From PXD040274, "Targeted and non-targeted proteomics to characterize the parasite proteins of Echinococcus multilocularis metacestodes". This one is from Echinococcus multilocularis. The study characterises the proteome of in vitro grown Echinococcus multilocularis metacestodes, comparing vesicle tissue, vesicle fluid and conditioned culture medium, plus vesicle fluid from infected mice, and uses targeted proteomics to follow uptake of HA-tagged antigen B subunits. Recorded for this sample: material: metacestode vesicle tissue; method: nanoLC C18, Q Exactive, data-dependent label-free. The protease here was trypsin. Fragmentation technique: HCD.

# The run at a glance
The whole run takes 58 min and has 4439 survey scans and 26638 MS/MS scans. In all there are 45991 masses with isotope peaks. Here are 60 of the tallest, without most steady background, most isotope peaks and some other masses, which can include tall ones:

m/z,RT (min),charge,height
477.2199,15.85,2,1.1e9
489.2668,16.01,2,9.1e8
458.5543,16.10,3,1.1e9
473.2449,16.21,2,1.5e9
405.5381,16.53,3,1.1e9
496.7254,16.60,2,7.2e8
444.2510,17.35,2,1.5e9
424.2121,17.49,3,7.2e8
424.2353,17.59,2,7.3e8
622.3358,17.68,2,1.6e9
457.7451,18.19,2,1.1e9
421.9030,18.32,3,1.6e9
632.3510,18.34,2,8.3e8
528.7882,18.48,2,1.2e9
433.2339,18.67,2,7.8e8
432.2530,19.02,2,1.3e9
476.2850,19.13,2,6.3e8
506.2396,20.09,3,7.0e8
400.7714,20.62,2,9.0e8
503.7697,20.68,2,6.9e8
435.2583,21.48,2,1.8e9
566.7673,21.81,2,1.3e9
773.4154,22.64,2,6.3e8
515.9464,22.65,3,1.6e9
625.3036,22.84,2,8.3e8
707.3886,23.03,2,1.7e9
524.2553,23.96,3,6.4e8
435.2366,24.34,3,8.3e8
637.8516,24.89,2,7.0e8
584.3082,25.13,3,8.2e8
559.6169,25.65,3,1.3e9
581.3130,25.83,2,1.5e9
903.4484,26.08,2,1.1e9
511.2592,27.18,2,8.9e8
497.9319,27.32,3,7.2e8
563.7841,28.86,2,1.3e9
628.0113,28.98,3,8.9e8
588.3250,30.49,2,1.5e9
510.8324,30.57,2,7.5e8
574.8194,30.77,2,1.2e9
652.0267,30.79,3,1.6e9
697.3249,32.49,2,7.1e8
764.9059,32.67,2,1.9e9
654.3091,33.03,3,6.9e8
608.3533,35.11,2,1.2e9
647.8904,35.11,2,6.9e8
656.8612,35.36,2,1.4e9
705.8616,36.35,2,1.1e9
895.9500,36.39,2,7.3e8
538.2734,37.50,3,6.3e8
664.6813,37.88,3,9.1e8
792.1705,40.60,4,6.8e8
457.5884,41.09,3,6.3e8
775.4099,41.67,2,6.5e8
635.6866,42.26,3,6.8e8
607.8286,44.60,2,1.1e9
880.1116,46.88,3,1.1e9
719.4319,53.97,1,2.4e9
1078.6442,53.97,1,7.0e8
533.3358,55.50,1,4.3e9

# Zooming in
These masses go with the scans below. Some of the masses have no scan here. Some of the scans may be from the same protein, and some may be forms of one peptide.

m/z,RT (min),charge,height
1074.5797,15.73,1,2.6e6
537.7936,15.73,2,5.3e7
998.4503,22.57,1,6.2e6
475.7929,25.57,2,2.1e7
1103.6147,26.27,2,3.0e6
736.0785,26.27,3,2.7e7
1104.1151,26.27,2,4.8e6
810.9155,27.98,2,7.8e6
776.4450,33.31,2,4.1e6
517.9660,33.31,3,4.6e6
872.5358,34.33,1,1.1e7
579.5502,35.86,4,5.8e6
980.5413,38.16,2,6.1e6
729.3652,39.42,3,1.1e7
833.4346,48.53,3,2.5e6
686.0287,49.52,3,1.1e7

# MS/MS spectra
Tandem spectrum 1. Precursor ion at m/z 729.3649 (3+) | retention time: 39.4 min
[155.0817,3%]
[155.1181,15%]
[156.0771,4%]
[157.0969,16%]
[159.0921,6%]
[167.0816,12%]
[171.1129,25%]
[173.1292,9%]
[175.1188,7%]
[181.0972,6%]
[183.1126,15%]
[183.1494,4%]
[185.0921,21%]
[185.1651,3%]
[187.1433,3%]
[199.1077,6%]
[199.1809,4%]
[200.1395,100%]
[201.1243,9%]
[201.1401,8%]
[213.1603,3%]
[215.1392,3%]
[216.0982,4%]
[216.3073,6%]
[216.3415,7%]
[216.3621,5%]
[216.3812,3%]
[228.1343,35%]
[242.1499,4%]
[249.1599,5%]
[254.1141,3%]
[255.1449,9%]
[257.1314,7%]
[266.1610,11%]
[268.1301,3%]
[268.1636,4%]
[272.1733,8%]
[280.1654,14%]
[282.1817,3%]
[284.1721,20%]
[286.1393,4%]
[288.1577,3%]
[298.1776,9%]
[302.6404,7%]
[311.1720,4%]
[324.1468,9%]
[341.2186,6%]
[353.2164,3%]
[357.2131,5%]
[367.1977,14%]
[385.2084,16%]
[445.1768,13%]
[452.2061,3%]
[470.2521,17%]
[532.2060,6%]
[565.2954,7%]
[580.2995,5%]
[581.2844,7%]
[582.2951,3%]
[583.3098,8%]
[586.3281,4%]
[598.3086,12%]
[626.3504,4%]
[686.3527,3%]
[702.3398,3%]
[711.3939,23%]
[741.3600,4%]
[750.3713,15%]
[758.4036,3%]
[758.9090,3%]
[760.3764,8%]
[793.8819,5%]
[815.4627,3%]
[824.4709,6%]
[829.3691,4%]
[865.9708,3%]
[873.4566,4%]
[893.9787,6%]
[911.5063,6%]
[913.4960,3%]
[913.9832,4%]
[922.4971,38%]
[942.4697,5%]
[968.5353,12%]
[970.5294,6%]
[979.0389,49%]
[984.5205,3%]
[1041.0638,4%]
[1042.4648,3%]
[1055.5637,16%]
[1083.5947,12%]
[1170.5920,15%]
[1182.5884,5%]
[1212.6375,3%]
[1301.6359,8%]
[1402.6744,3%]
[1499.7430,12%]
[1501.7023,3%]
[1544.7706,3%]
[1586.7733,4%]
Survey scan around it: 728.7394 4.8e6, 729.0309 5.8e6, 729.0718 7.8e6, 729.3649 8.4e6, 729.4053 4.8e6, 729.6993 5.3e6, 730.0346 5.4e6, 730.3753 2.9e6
Top hit: IGMPSLSPTMDSGSIIQWHK with an M+1 precursor
Estimated confidence: almost certain
Protein: Dihydrolipoamide acetyltransferase component of pyruvate dehydrogenase complex (A0A068Y5U3)
Interpreted peaks: b2 (171.11), y5 (711.39), y2 (284.17), y3 (470.25), y9 (1055.56), internal PSLS (385.21), y13 2+ (750.37), y10 (1170.59), internal PSL-H2O (280.17), internal PTMD (445.18), y13 (1499.74), y4 (598.31), y8 (968.54), y2-H2O (266.16), internal PSL (298.18), internal PSLSPT (583.31), y11 (1301.64), y4-NH3 (581.28), y6 (824.47), immonium W (159.09), y7 (911.51), internal PTMDS (532.21), y17 2+ (942.47), y4-H2O (580.30), y14 2+ (793.88), internal SPT (286.14), y14 (1586.77), y13-H2O 2+ (741.36), y12 (1402.67), internal SPT-H2O (268.13), internal QWH (452.21), internal SLS (288.16), b7 (686.35)

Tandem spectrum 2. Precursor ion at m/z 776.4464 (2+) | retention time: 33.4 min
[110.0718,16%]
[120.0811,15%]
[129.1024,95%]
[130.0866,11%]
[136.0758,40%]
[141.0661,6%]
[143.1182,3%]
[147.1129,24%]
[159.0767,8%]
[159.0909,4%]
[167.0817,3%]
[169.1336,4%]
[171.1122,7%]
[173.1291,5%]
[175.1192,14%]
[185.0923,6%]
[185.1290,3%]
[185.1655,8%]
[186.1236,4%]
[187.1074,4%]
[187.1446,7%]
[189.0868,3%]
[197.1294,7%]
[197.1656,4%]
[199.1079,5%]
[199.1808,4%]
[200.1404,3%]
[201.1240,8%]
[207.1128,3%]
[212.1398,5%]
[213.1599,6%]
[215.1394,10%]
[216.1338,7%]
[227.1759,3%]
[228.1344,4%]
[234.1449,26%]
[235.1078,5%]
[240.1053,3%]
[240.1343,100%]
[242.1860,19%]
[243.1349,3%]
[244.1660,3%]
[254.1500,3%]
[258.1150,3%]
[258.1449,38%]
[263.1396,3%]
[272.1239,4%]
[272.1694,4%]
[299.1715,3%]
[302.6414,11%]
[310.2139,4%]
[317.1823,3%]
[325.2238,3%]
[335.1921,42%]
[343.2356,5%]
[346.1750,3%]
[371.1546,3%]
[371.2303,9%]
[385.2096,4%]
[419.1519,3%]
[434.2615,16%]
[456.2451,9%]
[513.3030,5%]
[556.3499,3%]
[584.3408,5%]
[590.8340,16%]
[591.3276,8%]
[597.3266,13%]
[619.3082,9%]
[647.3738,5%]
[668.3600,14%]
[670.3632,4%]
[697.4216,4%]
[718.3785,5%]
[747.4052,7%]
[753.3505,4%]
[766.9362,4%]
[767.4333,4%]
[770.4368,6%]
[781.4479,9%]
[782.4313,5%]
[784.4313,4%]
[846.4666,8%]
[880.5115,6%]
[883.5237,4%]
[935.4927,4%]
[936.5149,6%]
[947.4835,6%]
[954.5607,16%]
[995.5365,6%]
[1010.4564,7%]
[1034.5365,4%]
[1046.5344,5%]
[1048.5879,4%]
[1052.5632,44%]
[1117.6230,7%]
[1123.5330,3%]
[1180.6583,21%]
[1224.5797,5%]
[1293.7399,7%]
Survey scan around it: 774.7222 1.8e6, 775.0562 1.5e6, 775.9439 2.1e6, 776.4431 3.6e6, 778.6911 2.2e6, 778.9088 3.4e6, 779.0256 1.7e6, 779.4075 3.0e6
Top hit: GTVLKGDVLAYVTSK with an M+1 precursor
Estimated confidence: almost certain
Protein: Dihydrolipoamide acetyltransferase component of pyruvate dehydrogenase complex (A0A068Y5U3)
Interpreted peaks: b3-H2O (240.13), y1-H2O (129.10), y10 (1052.56), y3 (335.19), immonium Y (136.08), b3 (258.14), y2 (234.14), y1 (147.11), y11 (1180.66), internal LK (242.19), y4 (434.26), y11 2+ (590.83), b10 (954.56), y6 (668.36), y5 (597.33), y1-NH3 (130.09), b4 (371.23), y7 (781.45), internal VL-CO (185.17), b2 (159.08), internal TV (201.12), b11 (1117.62), y12 (1293.74), y2-H2O (216.13), internal VL (213.16), b8 (770.44), y8 (880.51), b2-H2O (141.07), y9 (995.54), y12 2+ (647.37), a4 (343.24), internal TV-CO (173.13), internal AY (235.11), internal GDVL (385.21), precursor-NH3 2+ (767.43), b9 (883.52), internal GDV (272.12), internal KG (186.12), precursor-H2O 2+ (766.94), internal YV (263.14), y3-H2O (317.18), internal LA (185.13), internal AY-CO (207.11), b6 (556.35), internal TS (189.09)

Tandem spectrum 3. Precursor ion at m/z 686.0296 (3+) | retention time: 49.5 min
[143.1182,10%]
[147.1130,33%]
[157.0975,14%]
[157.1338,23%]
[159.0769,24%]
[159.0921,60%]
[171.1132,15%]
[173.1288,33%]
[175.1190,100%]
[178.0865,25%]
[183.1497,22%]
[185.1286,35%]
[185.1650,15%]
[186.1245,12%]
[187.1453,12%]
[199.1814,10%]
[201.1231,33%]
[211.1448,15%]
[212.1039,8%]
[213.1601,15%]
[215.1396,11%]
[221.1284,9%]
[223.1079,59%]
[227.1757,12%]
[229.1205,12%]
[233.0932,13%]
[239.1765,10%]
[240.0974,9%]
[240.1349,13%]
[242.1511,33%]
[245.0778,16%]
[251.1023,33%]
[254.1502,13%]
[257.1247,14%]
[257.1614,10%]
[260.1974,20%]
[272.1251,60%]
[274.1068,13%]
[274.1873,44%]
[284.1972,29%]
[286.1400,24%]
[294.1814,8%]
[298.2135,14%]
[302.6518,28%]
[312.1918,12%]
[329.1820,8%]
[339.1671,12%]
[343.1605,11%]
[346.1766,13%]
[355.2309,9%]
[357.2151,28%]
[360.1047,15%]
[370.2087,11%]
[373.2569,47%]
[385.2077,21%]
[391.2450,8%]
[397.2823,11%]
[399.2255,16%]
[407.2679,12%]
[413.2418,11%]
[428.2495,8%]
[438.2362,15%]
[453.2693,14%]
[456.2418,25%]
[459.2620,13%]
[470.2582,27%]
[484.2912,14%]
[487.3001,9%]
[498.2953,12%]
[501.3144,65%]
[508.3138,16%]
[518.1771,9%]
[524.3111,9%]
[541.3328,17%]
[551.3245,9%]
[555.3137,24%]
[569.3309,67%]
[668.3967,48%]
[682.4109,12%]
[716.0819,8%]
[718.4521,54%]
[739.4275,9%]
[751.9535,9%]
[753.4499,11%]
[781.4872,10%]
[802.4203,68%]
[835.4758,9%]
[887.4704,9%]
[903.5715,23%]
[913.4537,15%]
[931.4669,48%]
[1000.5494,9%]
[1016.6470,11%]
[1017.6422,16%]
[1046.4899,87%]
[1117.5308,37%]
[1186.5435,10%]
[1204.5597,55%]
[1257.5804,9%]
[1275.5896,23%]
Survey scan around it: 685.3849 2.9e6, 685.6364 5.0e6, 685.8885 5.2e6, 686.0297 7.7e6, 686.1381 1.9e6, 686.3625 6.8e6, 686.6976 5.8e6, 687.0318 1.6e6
Top hit: VGDIIAVLASADEDWQVVR
Estimated confidence: almost certain
Protein: Dihydrolipoamide acetyltransferase component of pyruvate dehydrogenase complex (A0A068Y5U3)
Interpreted peaks: y1 (175.12), y8 (1046.49), y6 (802.42), b6 (569.33), y4 (501.31), b3 (272.13), immonium W (159.09), y10 (1204.56), y7 (931.47), b7 (668.40), y3 (373.26), y2 (274.19), y9 (1117.53), internal IA (185.13), internal DI-CO (201.12), internal IAV (284.20), a4 (357.22), internal AS (159.08), internal GDI (286.14), internal IA-CO (157.13), y11 (1275.59), b4 (385.21), a6 (541.33), internal DE (245.08), internal GDII (399.23), internal VL-CO (185.17), internal VL (213.16), y7-H2O (913.45), internal AV (171.11), internal DED (360.10), b2 (157.10), y4-NH3 (484.29), internal IIA (298.21), internal DI (229.12), internal II (227.18), b5 (498.30), internal IIAV (397.28), internal DIIA (413.24), internal II-CO (199.18), y2-NH3 (257.16), y10-H2O (1186.54), b8 (781.49), internal AV-CO (143.12), b6-H2O (551.32), y11-H2O (1257.58)

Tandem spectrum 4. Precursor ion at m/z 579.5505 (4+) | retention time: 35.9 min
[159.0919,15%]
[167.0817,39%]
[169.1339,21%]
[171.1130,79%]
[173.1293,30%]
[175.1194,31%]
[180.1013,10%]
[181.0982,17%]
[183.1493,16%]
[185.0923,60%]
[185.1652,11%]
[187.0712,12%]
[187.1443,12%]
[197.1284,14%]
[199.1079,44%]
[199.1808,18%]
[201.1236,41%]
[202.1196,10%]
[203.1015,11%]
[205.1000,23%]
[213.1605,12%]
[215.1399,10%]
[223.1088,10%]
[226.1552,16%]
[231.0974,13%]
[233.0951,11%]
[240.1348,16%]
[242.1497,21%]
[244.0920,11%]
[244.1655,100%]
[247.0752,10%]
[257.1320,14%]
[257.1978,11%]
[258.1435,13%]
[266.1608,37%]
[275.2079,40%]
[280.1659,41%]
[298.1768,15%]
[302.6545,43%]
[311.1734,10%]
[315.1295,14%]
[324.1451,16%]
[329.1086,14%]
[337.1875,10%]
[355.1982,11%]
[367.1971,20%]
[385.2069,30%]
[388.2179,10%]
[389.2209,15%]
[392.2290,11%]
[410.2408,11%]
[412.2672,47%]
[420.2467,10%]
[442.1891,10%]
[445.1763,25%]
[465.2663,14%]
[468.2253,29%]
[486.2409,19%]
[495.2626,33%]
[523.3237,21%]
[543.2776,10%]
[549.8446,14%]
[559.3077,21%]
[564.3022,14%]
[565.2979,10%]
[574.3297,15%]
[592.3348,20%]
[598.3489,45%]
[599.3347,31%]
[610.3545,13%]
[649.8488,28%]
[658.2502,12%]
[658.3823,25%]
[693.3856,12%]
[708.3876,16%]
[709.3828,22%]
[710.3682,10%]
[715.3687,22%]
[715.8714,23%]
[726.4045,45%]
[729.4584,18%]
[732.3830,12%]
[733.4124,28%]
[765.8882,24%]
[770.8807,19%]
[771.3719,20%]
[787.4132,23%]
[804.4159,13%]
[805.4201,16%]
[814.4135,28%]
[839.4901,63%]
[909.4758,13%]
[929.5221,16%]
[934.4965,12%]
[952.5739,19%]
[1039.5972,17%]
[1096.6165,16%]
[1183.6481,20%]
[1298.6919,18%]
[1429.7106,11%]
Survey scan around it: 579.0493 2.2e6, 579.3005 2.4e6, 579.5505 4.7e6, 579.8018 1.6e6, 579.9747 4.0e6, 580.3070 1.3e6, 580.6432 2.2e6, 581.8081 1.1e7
Top hit: IGMPSLSPTMDSGSIIQWHKK with an M+2 precursor
Estimated confidence: almost certain
Protein: Dihydrolipoamide acetyltransferase component of pyruvate dehydrogenase complex (A0A068Y5U3)
Interpreted peaks: b2 (171.11), y6 (839.49), y3 (412.27), y4 (598.35), y5 (726.40), internal PSL-H2O (280.17), y2 (275.21), internal PSLS (385.21), b5-H2O (468.23), y11 2+ (649.85), y14 2+ (814.41), internal PTMD (445.18), y13 2+ (765.89), y12 2+ iso1 (715.87), y5-NH3 (709.38), y12 2+ (715.37), y10 (1183.65), y10 2+ (592.33), b5 (486.24), y7 (952.57), y11 (1298.69), y8 (1039.60), y14-H2O 2+ (805.42), internal GSI-H2O (240.13), y9 (1096.62), internal PSL (298.18), immonium W (159.09), internal GSI (258.14), y5-NH3 2+ (355.20), y12 (1429.71), y2-H2O (257.20), y6 2+ (420.25), y14 3+ (543.28)

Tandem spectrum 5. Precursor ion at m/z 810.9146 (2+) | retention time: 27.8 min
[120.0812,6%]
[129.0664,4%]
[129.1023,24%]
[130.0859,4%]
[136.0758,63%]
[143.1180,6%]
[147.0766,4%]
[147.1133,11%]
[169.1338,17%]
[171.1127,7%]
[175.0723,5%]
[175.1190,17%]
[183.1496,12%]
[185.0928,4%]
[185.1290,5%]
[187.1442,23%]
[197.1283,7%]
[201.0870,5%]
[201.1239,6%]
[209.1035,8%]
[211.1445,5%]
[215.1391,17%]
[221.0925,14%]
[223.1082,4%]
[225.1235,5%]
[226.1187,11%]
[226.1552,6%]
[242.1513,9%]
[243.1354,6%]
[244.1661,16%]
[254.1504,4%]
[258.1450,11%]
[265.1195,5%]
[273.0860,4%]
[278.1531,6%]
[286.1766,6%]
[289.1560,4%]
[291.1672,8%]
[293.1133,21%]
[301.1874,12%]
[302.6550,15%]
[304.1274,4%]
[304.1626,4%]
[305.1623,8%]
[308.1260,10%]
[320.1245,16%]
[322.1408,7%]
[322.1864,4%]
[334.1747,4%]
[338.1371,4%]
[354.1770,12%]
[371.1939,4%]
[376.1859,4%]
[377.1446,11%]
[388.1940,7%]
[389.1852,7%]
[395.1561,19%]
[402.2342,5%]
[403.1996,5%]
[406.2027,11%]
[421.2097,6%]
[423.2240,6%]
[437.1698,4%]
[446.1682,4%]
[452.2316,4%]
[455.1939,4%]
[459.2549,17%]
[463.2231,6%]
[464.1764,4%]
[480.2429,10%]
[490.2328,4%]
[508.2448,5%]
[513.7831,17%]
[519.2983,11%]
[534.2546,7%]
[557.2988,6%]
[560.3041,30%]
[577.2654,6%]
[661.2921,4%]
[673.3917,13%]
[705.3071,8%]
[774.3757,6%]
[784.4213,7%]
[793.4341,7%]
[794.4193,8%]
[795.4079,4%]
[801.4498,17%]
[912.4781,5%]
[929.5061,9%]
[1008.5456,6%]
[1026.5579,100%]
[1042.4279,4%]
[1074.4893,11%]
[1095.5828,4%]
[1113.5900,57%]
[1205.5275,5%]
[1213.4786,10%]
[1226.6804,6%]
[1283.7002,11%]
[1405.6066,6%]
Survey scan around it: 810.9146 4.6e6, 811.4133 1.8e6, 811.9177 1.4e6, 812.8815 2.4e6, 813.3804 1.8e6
Top hit: SSYGLSPQQITGTGPK
Estimated confidence: almost certain
Protein: Dihydrolipoamide acetyltransferase component of pyruvate dehydrogenase complex (A0A068Y5U3)
Interpreted peaks: y10 (1026.56), immonium Y (136.08), y11 (1113.59), y6 (560.30), y1-H2O (129.10), internal IT-CO (187.14), b4 (395.16), y10 2+ (513.78), y8 (801.45), y5 (459.25), internal IT (215.14), b3-H2O (320.12), y2 (244.17), internal YG (221.09), y7 (673.39), internal PQQ (354.18), y3 (301.19), y13 (1283.70), internal GLS (258.15), internal PQ (226.12), y1 (147.11), b4-H2O (377.14), a5 (480.24), internal SYG (308.13), y9 (929.51), internal QI (242.15), internal GL (171.11), internal IT-H2O (197.13), y8-NH3 (784.42), y11 2+ (557.30), y10-H2O (1008.55), b6-H2O (577.27), y12 (1226.68), internal GL-CO (143.12), internal LS (201.12), y2-H2O (226.16), internal SYGL (421.21), b5 (508.24), b2 (175.07), y4 (402.23), y9-NH3 (912.48), a2 (147.08), y11-H2O (1095.58), internal YGL (334.17), internal SP (185.09), y1-NH3 (130.09), b3 (338.14), b5-H2O (490.23)

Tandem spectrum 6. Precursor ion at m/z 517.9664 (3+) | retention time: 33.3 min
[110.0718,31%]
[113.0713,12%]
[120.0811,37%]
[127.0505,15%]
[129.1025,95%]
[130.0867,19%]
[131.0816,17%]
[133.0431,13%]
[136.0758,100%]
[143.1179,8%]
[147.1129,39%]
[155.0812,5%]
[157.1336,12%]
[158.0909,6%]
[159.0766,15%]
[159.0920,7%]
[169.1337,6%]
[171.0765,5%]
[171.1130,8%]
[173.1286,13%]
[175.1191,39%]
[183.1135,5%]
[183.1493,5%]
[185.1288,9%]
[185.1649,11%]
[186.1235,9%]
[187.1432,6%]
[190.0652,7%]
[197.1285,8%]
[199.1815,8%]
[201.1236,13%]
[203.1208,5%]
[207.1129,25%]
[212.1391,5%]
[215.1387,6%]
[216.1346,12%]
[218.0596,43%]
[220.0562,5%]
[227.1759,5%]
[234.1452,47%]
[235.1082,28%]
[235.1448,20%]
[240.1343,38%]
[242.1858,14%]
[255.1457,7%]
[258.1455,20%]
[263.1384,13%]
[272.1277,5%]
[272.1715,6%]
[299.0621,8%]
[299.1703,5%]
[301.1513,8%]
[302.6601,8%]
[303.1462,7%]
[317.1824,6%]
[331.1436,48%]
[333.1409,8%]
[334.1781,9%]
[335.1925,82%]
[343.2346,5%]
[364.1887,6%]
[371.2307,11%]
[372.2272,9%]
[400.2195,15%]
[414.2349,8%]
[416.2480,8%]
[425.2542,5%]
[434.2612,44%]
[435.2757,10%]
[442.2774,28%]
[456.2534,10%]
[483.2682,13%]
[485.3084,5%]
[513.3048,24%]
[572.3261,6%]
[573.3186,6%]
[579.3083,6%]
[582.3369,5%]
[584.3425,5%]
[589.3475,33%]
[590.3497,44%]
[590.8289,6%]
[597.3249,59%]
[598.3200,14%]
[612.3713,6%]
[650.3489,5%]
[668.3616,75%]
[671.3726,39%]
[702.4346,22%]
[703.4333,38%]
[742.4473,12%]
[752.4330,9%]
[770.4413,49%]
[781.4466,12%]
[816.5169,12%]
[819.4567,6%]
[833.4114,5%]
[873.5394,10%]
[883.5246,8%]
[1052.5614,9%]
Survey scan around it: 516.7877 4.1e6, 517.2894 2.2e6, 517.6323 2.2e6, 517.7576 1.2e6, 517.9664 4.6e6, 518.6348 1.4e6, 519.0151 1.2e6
Top hit: GTVLKGDVLAYVTSK with an M+1 precursor
Estimated confidence: almost certain
Protein: Dihydrolipoamide acetyltransferase component of pyruvate dehydrogenase complex (A0A068Y5U3)
Interpreted peaks: immonium Y (136.08), y1-H2O (129.10), y3 (335.19), y6 (668.36), y5 (597.32), b8 (770.44), y2 (234.15), y4 (434.26), y1 (147.11), b7 (671.37), b3-H2O (240.13), internal AY (235.11), internal AY-CO (207.11), b3 (258.15), internal YV-CO (235.14), y1-NH3 (130.09), a2 (131.08), internal KGDV (400.22), b2 (159.08), internal LK (242.19), internal TV-CO (173.13), internal TV (201.12), internal YV (263.14), y7 (781.45), y2-H2O (216.13), a8 (742.45), internal LA-CO (157.13), b4 (371.23), internal AYV (334.18), internal LA (185.13), y10 (1052.56), internal KG (186.12), b8-H2O (752.43), y4-H2O (416.25), internal KGD (301.15), internal LKGD (414.23), b9 (883.52), y3-H2O 2+ (159.09), y11 2+ (590.83), y3-H2O (317.18), y5-H2O (579.31), internal YVT (364.19), internal TV-H2O (183.11), a4 (343.23), y6-H2O (650.35)

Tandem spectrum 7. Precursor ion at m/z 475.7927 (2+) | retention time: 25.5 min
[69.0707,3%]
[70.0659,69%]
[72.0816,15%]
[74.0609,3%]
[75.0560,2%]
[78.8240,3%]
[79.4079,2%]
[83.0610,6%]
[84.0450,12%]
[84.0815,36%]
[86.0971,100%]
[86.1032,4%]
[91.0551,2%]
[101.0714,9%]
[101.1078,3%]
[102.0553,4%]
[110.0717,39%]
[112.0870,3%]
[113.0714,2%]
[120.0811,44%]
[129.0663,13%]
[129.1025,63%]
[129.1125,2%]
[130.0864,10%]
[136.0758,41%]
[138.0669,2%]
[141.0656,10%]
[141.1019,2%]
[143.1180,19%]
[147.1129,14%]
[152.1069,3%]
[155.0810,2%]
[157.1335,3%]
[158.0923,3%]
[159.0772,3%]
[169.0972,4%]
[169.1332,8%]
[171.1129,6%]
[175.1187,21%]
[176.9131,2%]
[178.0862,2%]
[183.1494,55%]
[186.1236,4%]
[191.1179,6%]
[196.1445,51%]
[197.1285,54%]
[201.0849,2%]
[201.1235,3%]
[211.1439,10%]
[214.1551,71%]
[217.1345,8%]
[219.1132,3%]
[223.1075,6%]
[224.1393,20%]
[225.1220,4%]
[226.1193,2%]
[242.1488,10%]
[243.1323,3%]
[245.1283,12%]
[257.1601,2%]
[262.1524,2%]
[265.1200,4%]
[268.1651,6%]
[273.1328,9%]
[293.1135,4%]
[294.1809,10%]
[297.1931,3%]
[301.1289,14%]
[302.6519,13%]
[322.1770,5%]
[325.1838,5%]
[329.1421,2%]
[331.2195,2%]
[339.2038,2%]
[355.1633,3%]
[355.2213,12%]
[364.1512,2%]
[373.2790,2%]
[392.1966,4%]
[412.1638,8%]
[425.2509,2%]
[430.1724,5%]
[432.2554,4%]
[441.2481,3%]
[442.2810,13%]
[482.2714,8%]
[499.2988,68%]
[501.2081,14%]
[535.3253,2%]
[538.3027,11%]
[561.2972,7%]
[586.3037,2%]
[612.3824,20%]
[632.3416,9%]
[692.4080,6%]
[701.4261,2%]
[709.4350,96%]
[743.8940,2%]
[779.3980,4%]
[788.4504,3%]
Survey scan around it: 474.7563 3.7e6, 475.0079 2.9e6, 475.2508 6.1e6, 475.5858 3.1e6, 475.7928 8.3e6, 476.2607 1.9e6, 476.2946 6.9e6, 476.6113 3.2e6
Top hit: QLPIGPAVR
Estimated confidence: almost certain
Protein: Dihydrolipoamide acetyltransferase component of pyruvate dehydrogenase complex (A0A068Y5U3)
Interpreted peaks: immonium L/I (86.10), y7 (709.44), a2 (214.16), immonium P (70.07), y5 (499.30), internal LP-CO (183.15), y1 (175.12), b2-H2O (224.14), y6 (612.38), internal IG-CO (143.12), immonium V (72.08), y4 (442.28), immonium Q-NH3 (84.05), y7 2+ (355.22), internal LP (211.14), b2 (242.15), a1 (101.07), y5-NH3 (482.27), y7-NH3 (692.41), internal IG (171.11), internal PIG (268.17), b3-NH3 (322.18), b2-NH3 (225.12), internal PA (169.10), immonium R-NH3 (112.09), y1-NH3 (158.09), internal PA-CO (141.10), y2-NH3 (257.16), b3 (339.20), y4-NH3 (425.25), internal PIGPAV (535.33), internal GPA (226.12), internal GP (155.08), immonium R (129.11)
Likely interfering peptide: HYEALSGKPFFK (3+), giving y1 (147.11), y2 (294.18), b2 (301.13), b3 (430.17), y3 (441.25), b4 (501.21), y4 (538.30)

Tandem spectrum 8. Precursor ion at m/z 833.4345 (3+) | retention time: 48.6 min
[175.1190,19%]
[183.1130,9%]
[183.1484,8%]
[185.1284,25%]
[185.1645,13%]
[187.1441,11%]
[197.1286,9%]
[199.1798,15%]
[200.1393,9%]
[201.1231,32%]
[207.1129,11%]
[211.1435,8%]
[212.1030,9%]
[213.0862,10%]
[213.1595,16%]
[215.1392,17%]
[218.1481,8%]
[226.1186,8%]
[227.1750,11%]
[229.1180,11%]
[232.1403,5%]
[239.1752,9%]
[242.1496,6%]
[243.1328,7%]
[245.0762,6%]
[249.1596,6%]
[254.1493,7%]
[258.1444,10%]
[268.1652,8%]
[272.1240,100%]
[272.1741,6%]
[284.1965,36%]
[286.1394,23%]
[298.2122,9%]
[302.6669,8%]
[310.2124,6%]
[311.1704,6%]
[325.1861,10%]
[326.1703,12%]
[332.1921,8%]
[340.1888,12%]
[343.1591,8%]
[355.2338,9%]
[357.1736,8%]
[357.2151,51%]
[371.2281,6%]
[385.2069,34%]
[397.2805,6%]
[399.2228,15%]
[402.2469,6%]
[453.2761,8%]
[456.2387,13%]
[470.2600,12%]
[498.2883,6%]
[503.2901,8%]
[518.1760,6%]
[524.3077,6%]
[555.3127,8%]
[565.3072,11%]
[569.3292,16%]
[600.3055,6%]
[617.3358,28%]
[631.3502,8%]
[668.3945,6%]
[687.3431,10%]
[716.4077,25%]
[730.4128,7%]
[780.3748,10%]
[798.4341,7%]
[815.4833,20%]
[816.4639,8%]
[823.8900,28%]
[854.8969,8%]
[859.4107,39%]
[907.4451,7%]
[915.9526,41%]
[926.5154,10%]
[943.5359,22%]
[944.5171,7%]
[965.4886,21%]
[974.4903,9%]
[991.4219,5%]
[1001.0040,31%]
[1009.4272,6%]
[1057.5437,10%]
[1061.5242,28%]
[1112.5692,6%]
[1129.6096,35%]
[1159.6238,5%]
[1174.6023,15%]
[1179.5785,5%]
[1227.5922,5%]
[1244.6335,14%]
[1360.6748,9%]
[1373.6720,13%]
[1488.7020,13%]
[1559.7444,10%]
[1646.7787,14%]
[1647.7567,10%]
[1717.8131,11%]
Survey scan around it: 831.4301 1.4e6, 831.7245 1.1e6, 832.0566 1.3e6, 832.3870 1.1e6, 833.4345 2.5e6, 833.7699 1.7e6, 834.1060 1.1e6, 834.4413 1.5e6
Relative to scan 3, the neutral mass is about 442.21 Da heavier. Recurring here: that scan's b3, b4, b5, b6 and b7. Moved by the same mass: that scan's y1 to 617.34 (y5 here), y2 to 716.41 (y6 here), y4 to 943.54 (y8 here), y6 to 1244.63 (y10 here), y7 to 1373.67 (y11 here).
Top hit: VGDIIAVLASADEDWQVVRENAK
Estimated confidence: almost certain
Protein: Dihydrolipoamide acetyltransferase component of pyruvate dehydrogenase complex (A0A068Y5U3)
Interpreted peaks: b3 (272.12), a4 (357.22), y16 2+ (915.95), y15 2+ (859.41), internal IAV (284.20), y9 (1129.61), b4 (385.21), y2-NH3 (201.12), y18 2+ (1001.00), y14 2+ (823.89), y5 (617.34), y6 (716.41), internal IA (185.13), internal GDI (286.14), y8 (943.54), y17 2+ (965.49), b6 (569.33), internal VL (213.16), internal II-CO (199.18), internal GDII (399.22), y14 (1646.78), y10 (1244.63), internal VL-CO (185.16), y12 (1488.70), y11 (1373.67), internal DI (229.12), y9 2+ (565.31), y15 (1717.81), internal II (227.18), y19 2+ (1057.54), y13 (1559.74), y11 2+ (687.34), y8-NH3 (926.52), y13 2+ (780.37), internal AVLA (355.23), y2-H2O (200.14), internal IIA (298.21), y3 (332.19), y2 (218.15), y16-NH3 2+ (907.45), internal VLAS (371.23), y5-NH3 (600.31), b5 (498.29), internal DE (245.08), b7 (668.39), internal IIAV (397.28)

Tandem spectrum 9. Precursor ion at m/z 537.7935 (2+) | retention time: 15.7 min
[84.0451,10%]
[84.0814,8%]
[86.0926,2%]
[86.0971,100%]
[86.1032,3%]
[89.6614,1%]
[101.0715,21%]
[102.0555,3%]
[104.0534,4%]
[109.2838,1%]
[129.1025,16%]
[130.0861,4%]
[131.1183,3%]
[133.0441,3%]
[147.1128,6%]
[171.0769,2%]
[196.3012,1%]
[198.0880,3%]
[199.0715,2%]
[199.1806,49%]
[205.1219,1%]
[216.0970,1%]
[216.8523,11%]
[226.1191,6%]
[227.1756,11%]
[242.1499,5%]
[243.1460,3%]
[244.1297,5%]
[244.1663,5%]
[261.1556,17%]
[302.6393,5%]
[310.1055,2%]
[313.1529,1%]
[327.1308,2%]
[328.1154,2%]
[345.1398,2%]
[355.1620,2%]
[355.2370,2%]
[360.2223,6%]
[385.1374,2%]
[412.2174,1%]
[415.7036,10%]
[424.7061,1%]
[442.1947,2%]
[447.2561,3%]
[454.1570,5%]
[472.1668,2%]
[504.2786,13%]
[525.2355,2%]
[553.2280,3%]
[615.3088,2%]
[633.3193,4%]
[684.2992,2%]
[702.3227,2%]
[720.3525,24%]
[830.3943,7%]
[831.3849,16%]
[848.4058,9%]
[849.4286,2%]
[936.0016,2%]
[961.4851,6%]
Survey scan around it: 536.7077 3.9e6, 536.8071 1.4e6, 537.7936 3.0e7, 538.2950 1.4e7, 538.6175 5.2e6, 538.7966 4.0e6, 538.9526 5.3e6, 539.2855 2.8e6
Top hit: ILQSEGSVNK
Estimated confidence: almost certain
Protein: Dihydrolipoamide acetyltransferase component of pyruvate dehydrogenase complex (A0A068Y5U3)
Interpreted peaks: immonium L/I (86.10), a2 (199.18), y7 (720.35), immonium Q (101.07), y2 (261.16), y1-H2O (129.10), y8-NH3 (831.38), y5 (504.28), b2 (227.18), y8-H2O 2+ (415.70), immonium E-H2O (84.05), y8 (848.41), immonium K-NH3 (84.08), y8-H2O (830.39), y3 (360.22), y1 (147.11), y9 (961.49), internal LQ (242.15), y2-NH3 (244.13), y6 (633.32), y1-NH3 (130.09), y4 (447.26), immonium E (102.06), y2-H2O (243.15), internal QS-H2O (198.09), b3 (355.24), y6-H2O (615.31), internal QSE-H2O (327.13), internal QSE (345.14), internal QS (216.10), y8 2+ (424.71)

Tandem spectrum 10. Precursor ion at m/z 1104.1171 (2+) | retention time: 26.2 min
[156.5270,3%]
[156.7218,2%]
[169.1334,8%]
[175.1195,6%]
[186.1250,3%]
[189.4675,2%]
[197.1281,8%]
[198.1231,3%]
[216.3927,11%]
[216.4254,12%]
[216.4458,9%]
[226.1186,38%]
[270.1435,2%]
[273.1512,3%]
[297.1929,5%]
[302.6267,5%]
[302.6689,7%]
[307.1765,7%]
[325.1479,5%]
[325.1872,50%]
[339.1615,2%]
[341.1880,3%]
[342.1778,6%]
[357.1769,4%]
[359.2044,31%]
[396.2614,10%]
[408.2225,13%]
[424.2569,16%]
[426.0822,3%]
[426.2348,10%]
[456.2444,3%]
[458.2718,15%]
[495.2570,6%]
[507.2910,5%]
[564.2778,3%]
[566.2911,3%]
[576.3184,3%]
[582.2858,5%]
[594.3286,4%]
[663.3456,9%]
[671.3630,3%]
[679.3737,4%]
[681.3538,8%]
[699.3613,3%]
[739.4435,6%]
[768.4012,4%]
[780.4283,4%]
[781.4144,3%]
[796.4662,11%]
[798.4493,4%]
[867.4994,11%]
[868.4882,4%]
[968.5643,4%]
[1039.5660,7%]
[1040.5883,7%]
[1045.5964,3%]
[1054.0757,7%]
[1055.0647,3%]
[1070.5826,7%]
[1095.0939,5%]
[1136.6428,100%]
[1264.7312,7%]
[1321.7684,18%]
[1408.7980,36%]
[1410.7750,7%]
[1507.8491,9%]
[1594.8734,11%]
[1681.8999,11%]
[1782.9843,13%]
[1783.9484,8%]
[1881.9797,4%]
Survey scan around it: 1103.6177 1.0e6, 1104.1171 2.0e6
Top hit: VPQVTSSVSGKPATAGPAIVPSR with an M+1 precursor
Estimated confidence: almost certain
Protein: Dihydrolipoamide acetyltransferase component of pyruvate dehydrogenase complex (A0A068Y5U3)
Interpreted peaks: y12 (1136.64), b3 (325.19), internal PQ (226.12), y15 (1408.80), y3 (359.20), y14 (1321.77), b4 (424.26), y4 (458.27), y19 (1782.98), y17 (1594.87), y9 (867.50), y18 (1681.90), y8 (796.47), a4 (396.26), internal PQVT (426.23), y16 (1507.85), b7-H2O (681.35), a2 (169.13), b2 (197.13), y22 2+ (1054.08), b15 (1410.78), b11 (1070.58), y13 (1264.73), b3-H2O (307.18), y1 (175.12), y7 (739.44), y3-NH3 (342.18), internal PATAGP (495.26), a3 (297.19), b5-H2O (507.29), precursor-NH3 2+ (1095.09), b8 (798.45), b8-H2O (780.43), b6-H2O (594.33), y10 (968.56), b7 (699.36), b8-NH3 (781.41), internal GK (186.13), internal PQ-CO (198.12), y3-H2O (341.19), internal PAT (270.14)

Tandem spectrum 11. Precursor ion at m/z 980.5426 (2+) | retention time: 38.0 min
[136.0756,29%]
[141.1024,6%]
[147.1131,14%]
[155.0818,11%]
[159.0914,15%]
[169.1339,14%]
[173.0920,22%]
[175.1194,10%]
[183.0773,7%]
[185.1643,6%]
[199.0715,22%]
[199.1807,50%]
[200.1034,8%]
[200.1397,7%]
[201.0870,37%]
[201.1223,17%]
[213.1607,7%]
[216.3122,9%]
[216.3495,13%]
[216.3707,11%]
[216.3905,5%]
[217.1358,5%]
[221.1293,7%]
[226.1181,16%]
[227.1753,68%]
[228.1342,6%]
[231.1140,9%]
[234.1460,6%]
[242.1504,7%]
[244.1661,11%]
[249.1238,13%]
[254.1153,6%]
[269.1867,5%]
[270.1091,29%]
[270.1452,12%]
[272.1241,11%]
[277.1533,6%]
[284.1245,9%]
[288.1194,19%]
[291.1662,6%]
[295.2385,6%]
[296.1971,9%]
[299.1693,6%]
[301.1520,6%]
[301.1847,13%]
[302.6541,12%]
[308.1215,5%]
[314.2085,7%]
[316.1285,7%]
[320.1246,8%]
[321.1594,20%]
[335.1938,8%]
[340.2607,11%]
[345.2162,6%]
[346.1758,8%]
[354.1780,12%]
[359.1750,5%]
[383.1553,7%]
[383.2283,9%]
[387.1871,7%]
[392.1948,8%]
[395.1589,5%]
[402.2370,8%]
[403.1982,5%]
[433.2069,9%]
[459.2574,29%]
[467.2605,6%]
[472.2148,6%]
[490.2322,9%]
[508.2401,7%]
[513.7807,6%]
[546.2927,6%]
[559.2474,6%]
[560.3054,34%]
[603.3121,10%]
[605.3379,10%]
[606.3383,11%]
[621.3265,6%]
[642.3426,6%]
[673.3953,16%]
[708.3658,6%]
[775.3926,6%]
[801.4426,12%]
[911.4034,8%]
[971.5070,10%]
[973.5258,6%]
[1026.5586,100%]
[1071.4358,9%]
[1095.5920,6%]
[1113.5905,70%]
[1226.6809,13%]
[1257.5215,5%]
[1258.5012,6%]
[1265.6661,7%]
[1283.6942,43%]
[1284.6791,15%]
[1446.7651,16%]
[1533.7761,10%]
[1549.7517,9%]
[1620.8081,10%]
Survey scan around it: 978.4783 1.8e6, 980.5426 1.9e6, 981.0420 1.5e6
Against scan 5, this peptide measures about 339.26 Da heavier. The peaks in common include scan 5's y6, y7, y8, y10, y10 2+, y11, y12 and y13.
Top hit: LLLSSYGLSPQQITGTGPK
Estimated confidence: almost certain
Protein: Dihydrolipoamide acetyltransferase component of pyruvate dehydrogenase complex (A0A068Y5U3)
Interpreted peaks: y10 (1026.56), y11 (1113.59), b2 (227.18), a2 (199.18), y13 (1283.69), y6 (560.31), y5 (459.26), immonium Y (136.08), internal LS (201.12), y7 (673.40), internal PQ (226.12), y14 (1446.77), y1 (147.11), y3 (301.18), y12 (1226.68), internal PQQ (354.18), y8 (801.44), y2 (244.17), internal GP (155.08), b3 (340.26), y12-NH3 2+ (605.34), y16 (1620.81), y15 (1533.78), internal LLS-H2O (296.20), y4 (402.24), internal QI (242.15), y13-H2O (1265.67), internal LLS (314.21), y13 2+ (642.34), y11-H2O (1095.59), y10 2+ (513.78), internal PQQI (467.26), internal SSYG (395.16), internal SYG (308.12)

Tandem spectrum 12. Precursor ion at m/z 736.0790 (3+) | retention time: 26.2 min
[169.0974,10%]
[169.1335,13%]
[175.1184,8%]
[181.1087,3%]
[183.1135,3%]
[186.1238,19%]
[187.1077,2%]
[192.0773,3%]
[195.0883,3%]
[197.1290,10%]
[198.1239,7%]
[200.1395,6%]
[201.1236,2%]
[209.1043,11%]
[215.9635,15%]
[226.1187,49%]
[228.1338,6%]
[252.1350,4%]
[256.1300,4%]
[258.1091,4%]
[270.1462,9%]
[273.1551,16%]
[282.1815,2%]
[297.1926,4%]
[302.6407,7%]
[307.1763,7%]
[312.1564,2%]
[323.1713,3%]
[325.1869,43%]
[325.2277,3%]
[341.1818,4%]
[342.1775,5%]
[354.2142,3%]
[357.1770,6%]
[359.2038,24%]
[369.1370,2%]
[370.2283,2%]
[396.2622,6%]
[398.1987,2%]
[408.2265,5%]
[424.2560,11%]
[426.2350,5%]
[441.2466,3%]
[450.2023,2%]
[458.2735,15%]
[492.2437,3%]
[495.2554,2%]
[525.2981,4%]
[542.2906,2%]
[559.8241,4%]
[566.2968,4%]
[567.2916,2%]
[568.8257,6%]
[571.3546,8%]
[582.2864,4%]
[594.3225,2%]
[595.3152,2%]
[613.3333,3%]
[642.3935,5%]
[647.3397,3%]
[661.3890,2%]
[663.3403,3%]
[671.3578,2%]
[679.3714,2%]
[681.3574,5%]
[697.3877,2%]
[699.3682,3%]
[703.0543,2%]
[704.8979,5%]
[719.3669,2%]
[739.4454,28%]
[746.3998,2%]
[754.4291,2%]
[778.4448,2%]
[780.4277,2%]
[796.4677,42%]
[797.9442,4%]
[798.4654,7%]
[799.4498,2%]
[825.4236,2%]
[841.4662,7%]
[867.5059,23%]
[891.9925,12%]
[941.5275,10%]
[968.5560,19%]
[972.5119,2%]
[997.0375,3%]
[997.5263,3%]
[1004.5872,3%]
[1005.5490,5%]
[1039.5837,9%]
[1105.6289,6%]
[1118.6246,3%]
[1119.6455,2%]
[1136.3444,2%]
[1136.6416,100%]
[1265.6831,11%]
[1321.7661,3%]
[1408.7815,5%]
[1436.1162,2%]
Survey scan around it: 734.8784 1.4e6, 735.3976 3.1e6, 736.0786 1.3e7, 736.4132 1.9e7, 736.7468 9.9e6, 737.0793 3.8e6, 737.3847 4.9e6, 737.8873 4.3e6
Top hit: VPQVTSSVSGKPATAGPAIVPSR
Estimated confidence: almost certain
Protein: Dihydrolipoamide acetyltransferase component of pyruvate dehydrogenase complex (A0A068Y5U3)
Interpreted peaks: y12 (1136.64), internal PQ (226.12), b3 (325.19), y8 (796.47), y7 (739.45), y3 (359.20), y9 (867.51), internal GK (186.12), y10 (968.56), internal SGK (273.16), y4 (458.27), a2 (169.13), y19 2+ (891.99), b4 (424.26), internal PA (169.10), y20 2+ (941.53), b2 (197.13), y11 (1039.58), internal PAT (270.15), y5 (571.35), y1 (175.12), internal PQ-CO (198.12), y18 2+ (841.47), b3-H2O (307.18), internal QV-CO (200.14), a4 (396.26), internal QV (228.13), y12 2+ (568.83), y15 (1408.78), internal PQVT (426.24), b7-H2O (681.36), y3-NH3 (342.18), y15 2+ (704.90), y6 (642.39), y21 2+ (1005.55), internal PAT-H2O (252.14), a3 (297.19), y12-H2O 2+ (559.82), y17 2+ (797.94), internal PATA (341.18), b5 (525.30), y14 (1321.77), y12-H2O (1118.62), y21-NH3 2+ (997.04), b7 (699.37), internal VT-H2O (183.11), y4-NH3 (441.25), internal GKPA (354.21), internal PATAGP (495.26), b8-H2O (780.43), y16 2+ (754.43), y22 3+ (703.05), internal VT (201.12), y7 2+ (370.23), y14 2+ (661.39), internal PAI (282.18), b6-NH3 (595.32), y8-H2O (778.44), b6-H2O (594.32), internal SV (187.11)

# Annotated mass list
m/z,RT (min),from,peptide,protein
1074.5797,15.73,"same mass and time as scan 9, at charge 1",ILQSEGSVNK,Dihydrolipoamide acetyltransferase component of pyruvate dehydrogenase complex (A0A068Y5U3)
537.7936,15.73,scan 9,ILQSEGSVNK,Dihydrolipoamide acetyltransferase component of pyruvate dehydrogenase complex (A0A068Y5U3)
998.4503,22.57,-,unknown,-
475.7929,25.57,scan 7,QLPIGPAVR,Dihydrolipoamide acetyltransferase component of pyruvate dehydrogenase complex (A0A068Y5U3)
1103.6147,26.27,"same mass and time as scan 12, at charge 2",VPQVTSSVSGKPATAGPAIVPSR,Dihydrolipoamide acetyltransferase component of pyruvate dehydrogenase complex (A0A068Y5U3)
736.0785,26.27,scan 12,VPQVTSSVSGKPATAGPAIVPSR,Dihydrolipoamide acetyltransferase component of pyruvate dehydrogenase complex (A0A068Y5U3)
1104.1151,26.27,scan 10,VPQVTSSVSGKPATAGPAIVPSR with an M+1 precursor,Dihydrolipoamide acetyltransferase component of pyruvate dehydrogenase complex (A0A068Y5U3)
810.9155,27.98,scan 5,SSYGLSPQQITGTGPK,Dihydrolipoamide acetyltransferase component of pyruvate dehydrogenase complex (A0A068Y5U3)
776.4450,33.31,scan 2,GTVLKGDVLAYVTSK with an M+1 precursor,Dihydrolipoamide acetyltransferase component of pyruvate dehydrogenase complex (A0A068Y5U3)
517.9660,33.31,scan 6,GTVLKGDVLAYVTSK with an M+1 precursor,Dihydrolipoamide acetyltransferase component of pyruvate dehydrogenase complex (A0A068Y5U3)
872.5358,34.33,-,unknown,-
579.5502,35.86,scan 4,IGMPSLSPTMDSGSIIQWHKK with an M+2 precursor,Dihydrolipoamide acetyltransferase component of pyruvate dehydrogenase complex (A0A068Y5U3)
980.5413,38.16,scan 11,LLLSSYGLSPQQITGTGPK,Dihydrolipoamide acetyltransferase component of pyruvate dehydrogenase complex (A0A068Y5U3)
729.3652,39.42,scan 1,IGMPSLSPTMDSGSIIQWHK with an M+1 precursor,Dihydrolipoamide acetyltransferase component of pyruvate dehydrogenase complex (A0A068Y5U3)
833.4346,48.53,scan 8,VGDIIAVLASADEDWQVVRENAK,Dihydrolipoamide acetyltransferase component of pyruvate dehydrogenase complex (A0A068Y5U3)
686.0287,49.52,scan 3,VGDIIAVLASADEDWQVVR,Dihydrolipoamide acetyltransferase component of pyruvate dehydrogenase complex (A0A068Y5U3)

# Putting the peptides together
- Scans 1, 2, 3, 4, 5, 6, 7, 8, 9, 10, 11 and 12: 10 peptides of Dihydrolipoamide acetyltransferase component of pyruvate dehydrogenase complex (A0A068Y5U3). These scans cover residues 47-67, 101-133, 175-217 and 222-244 of its 501 residues.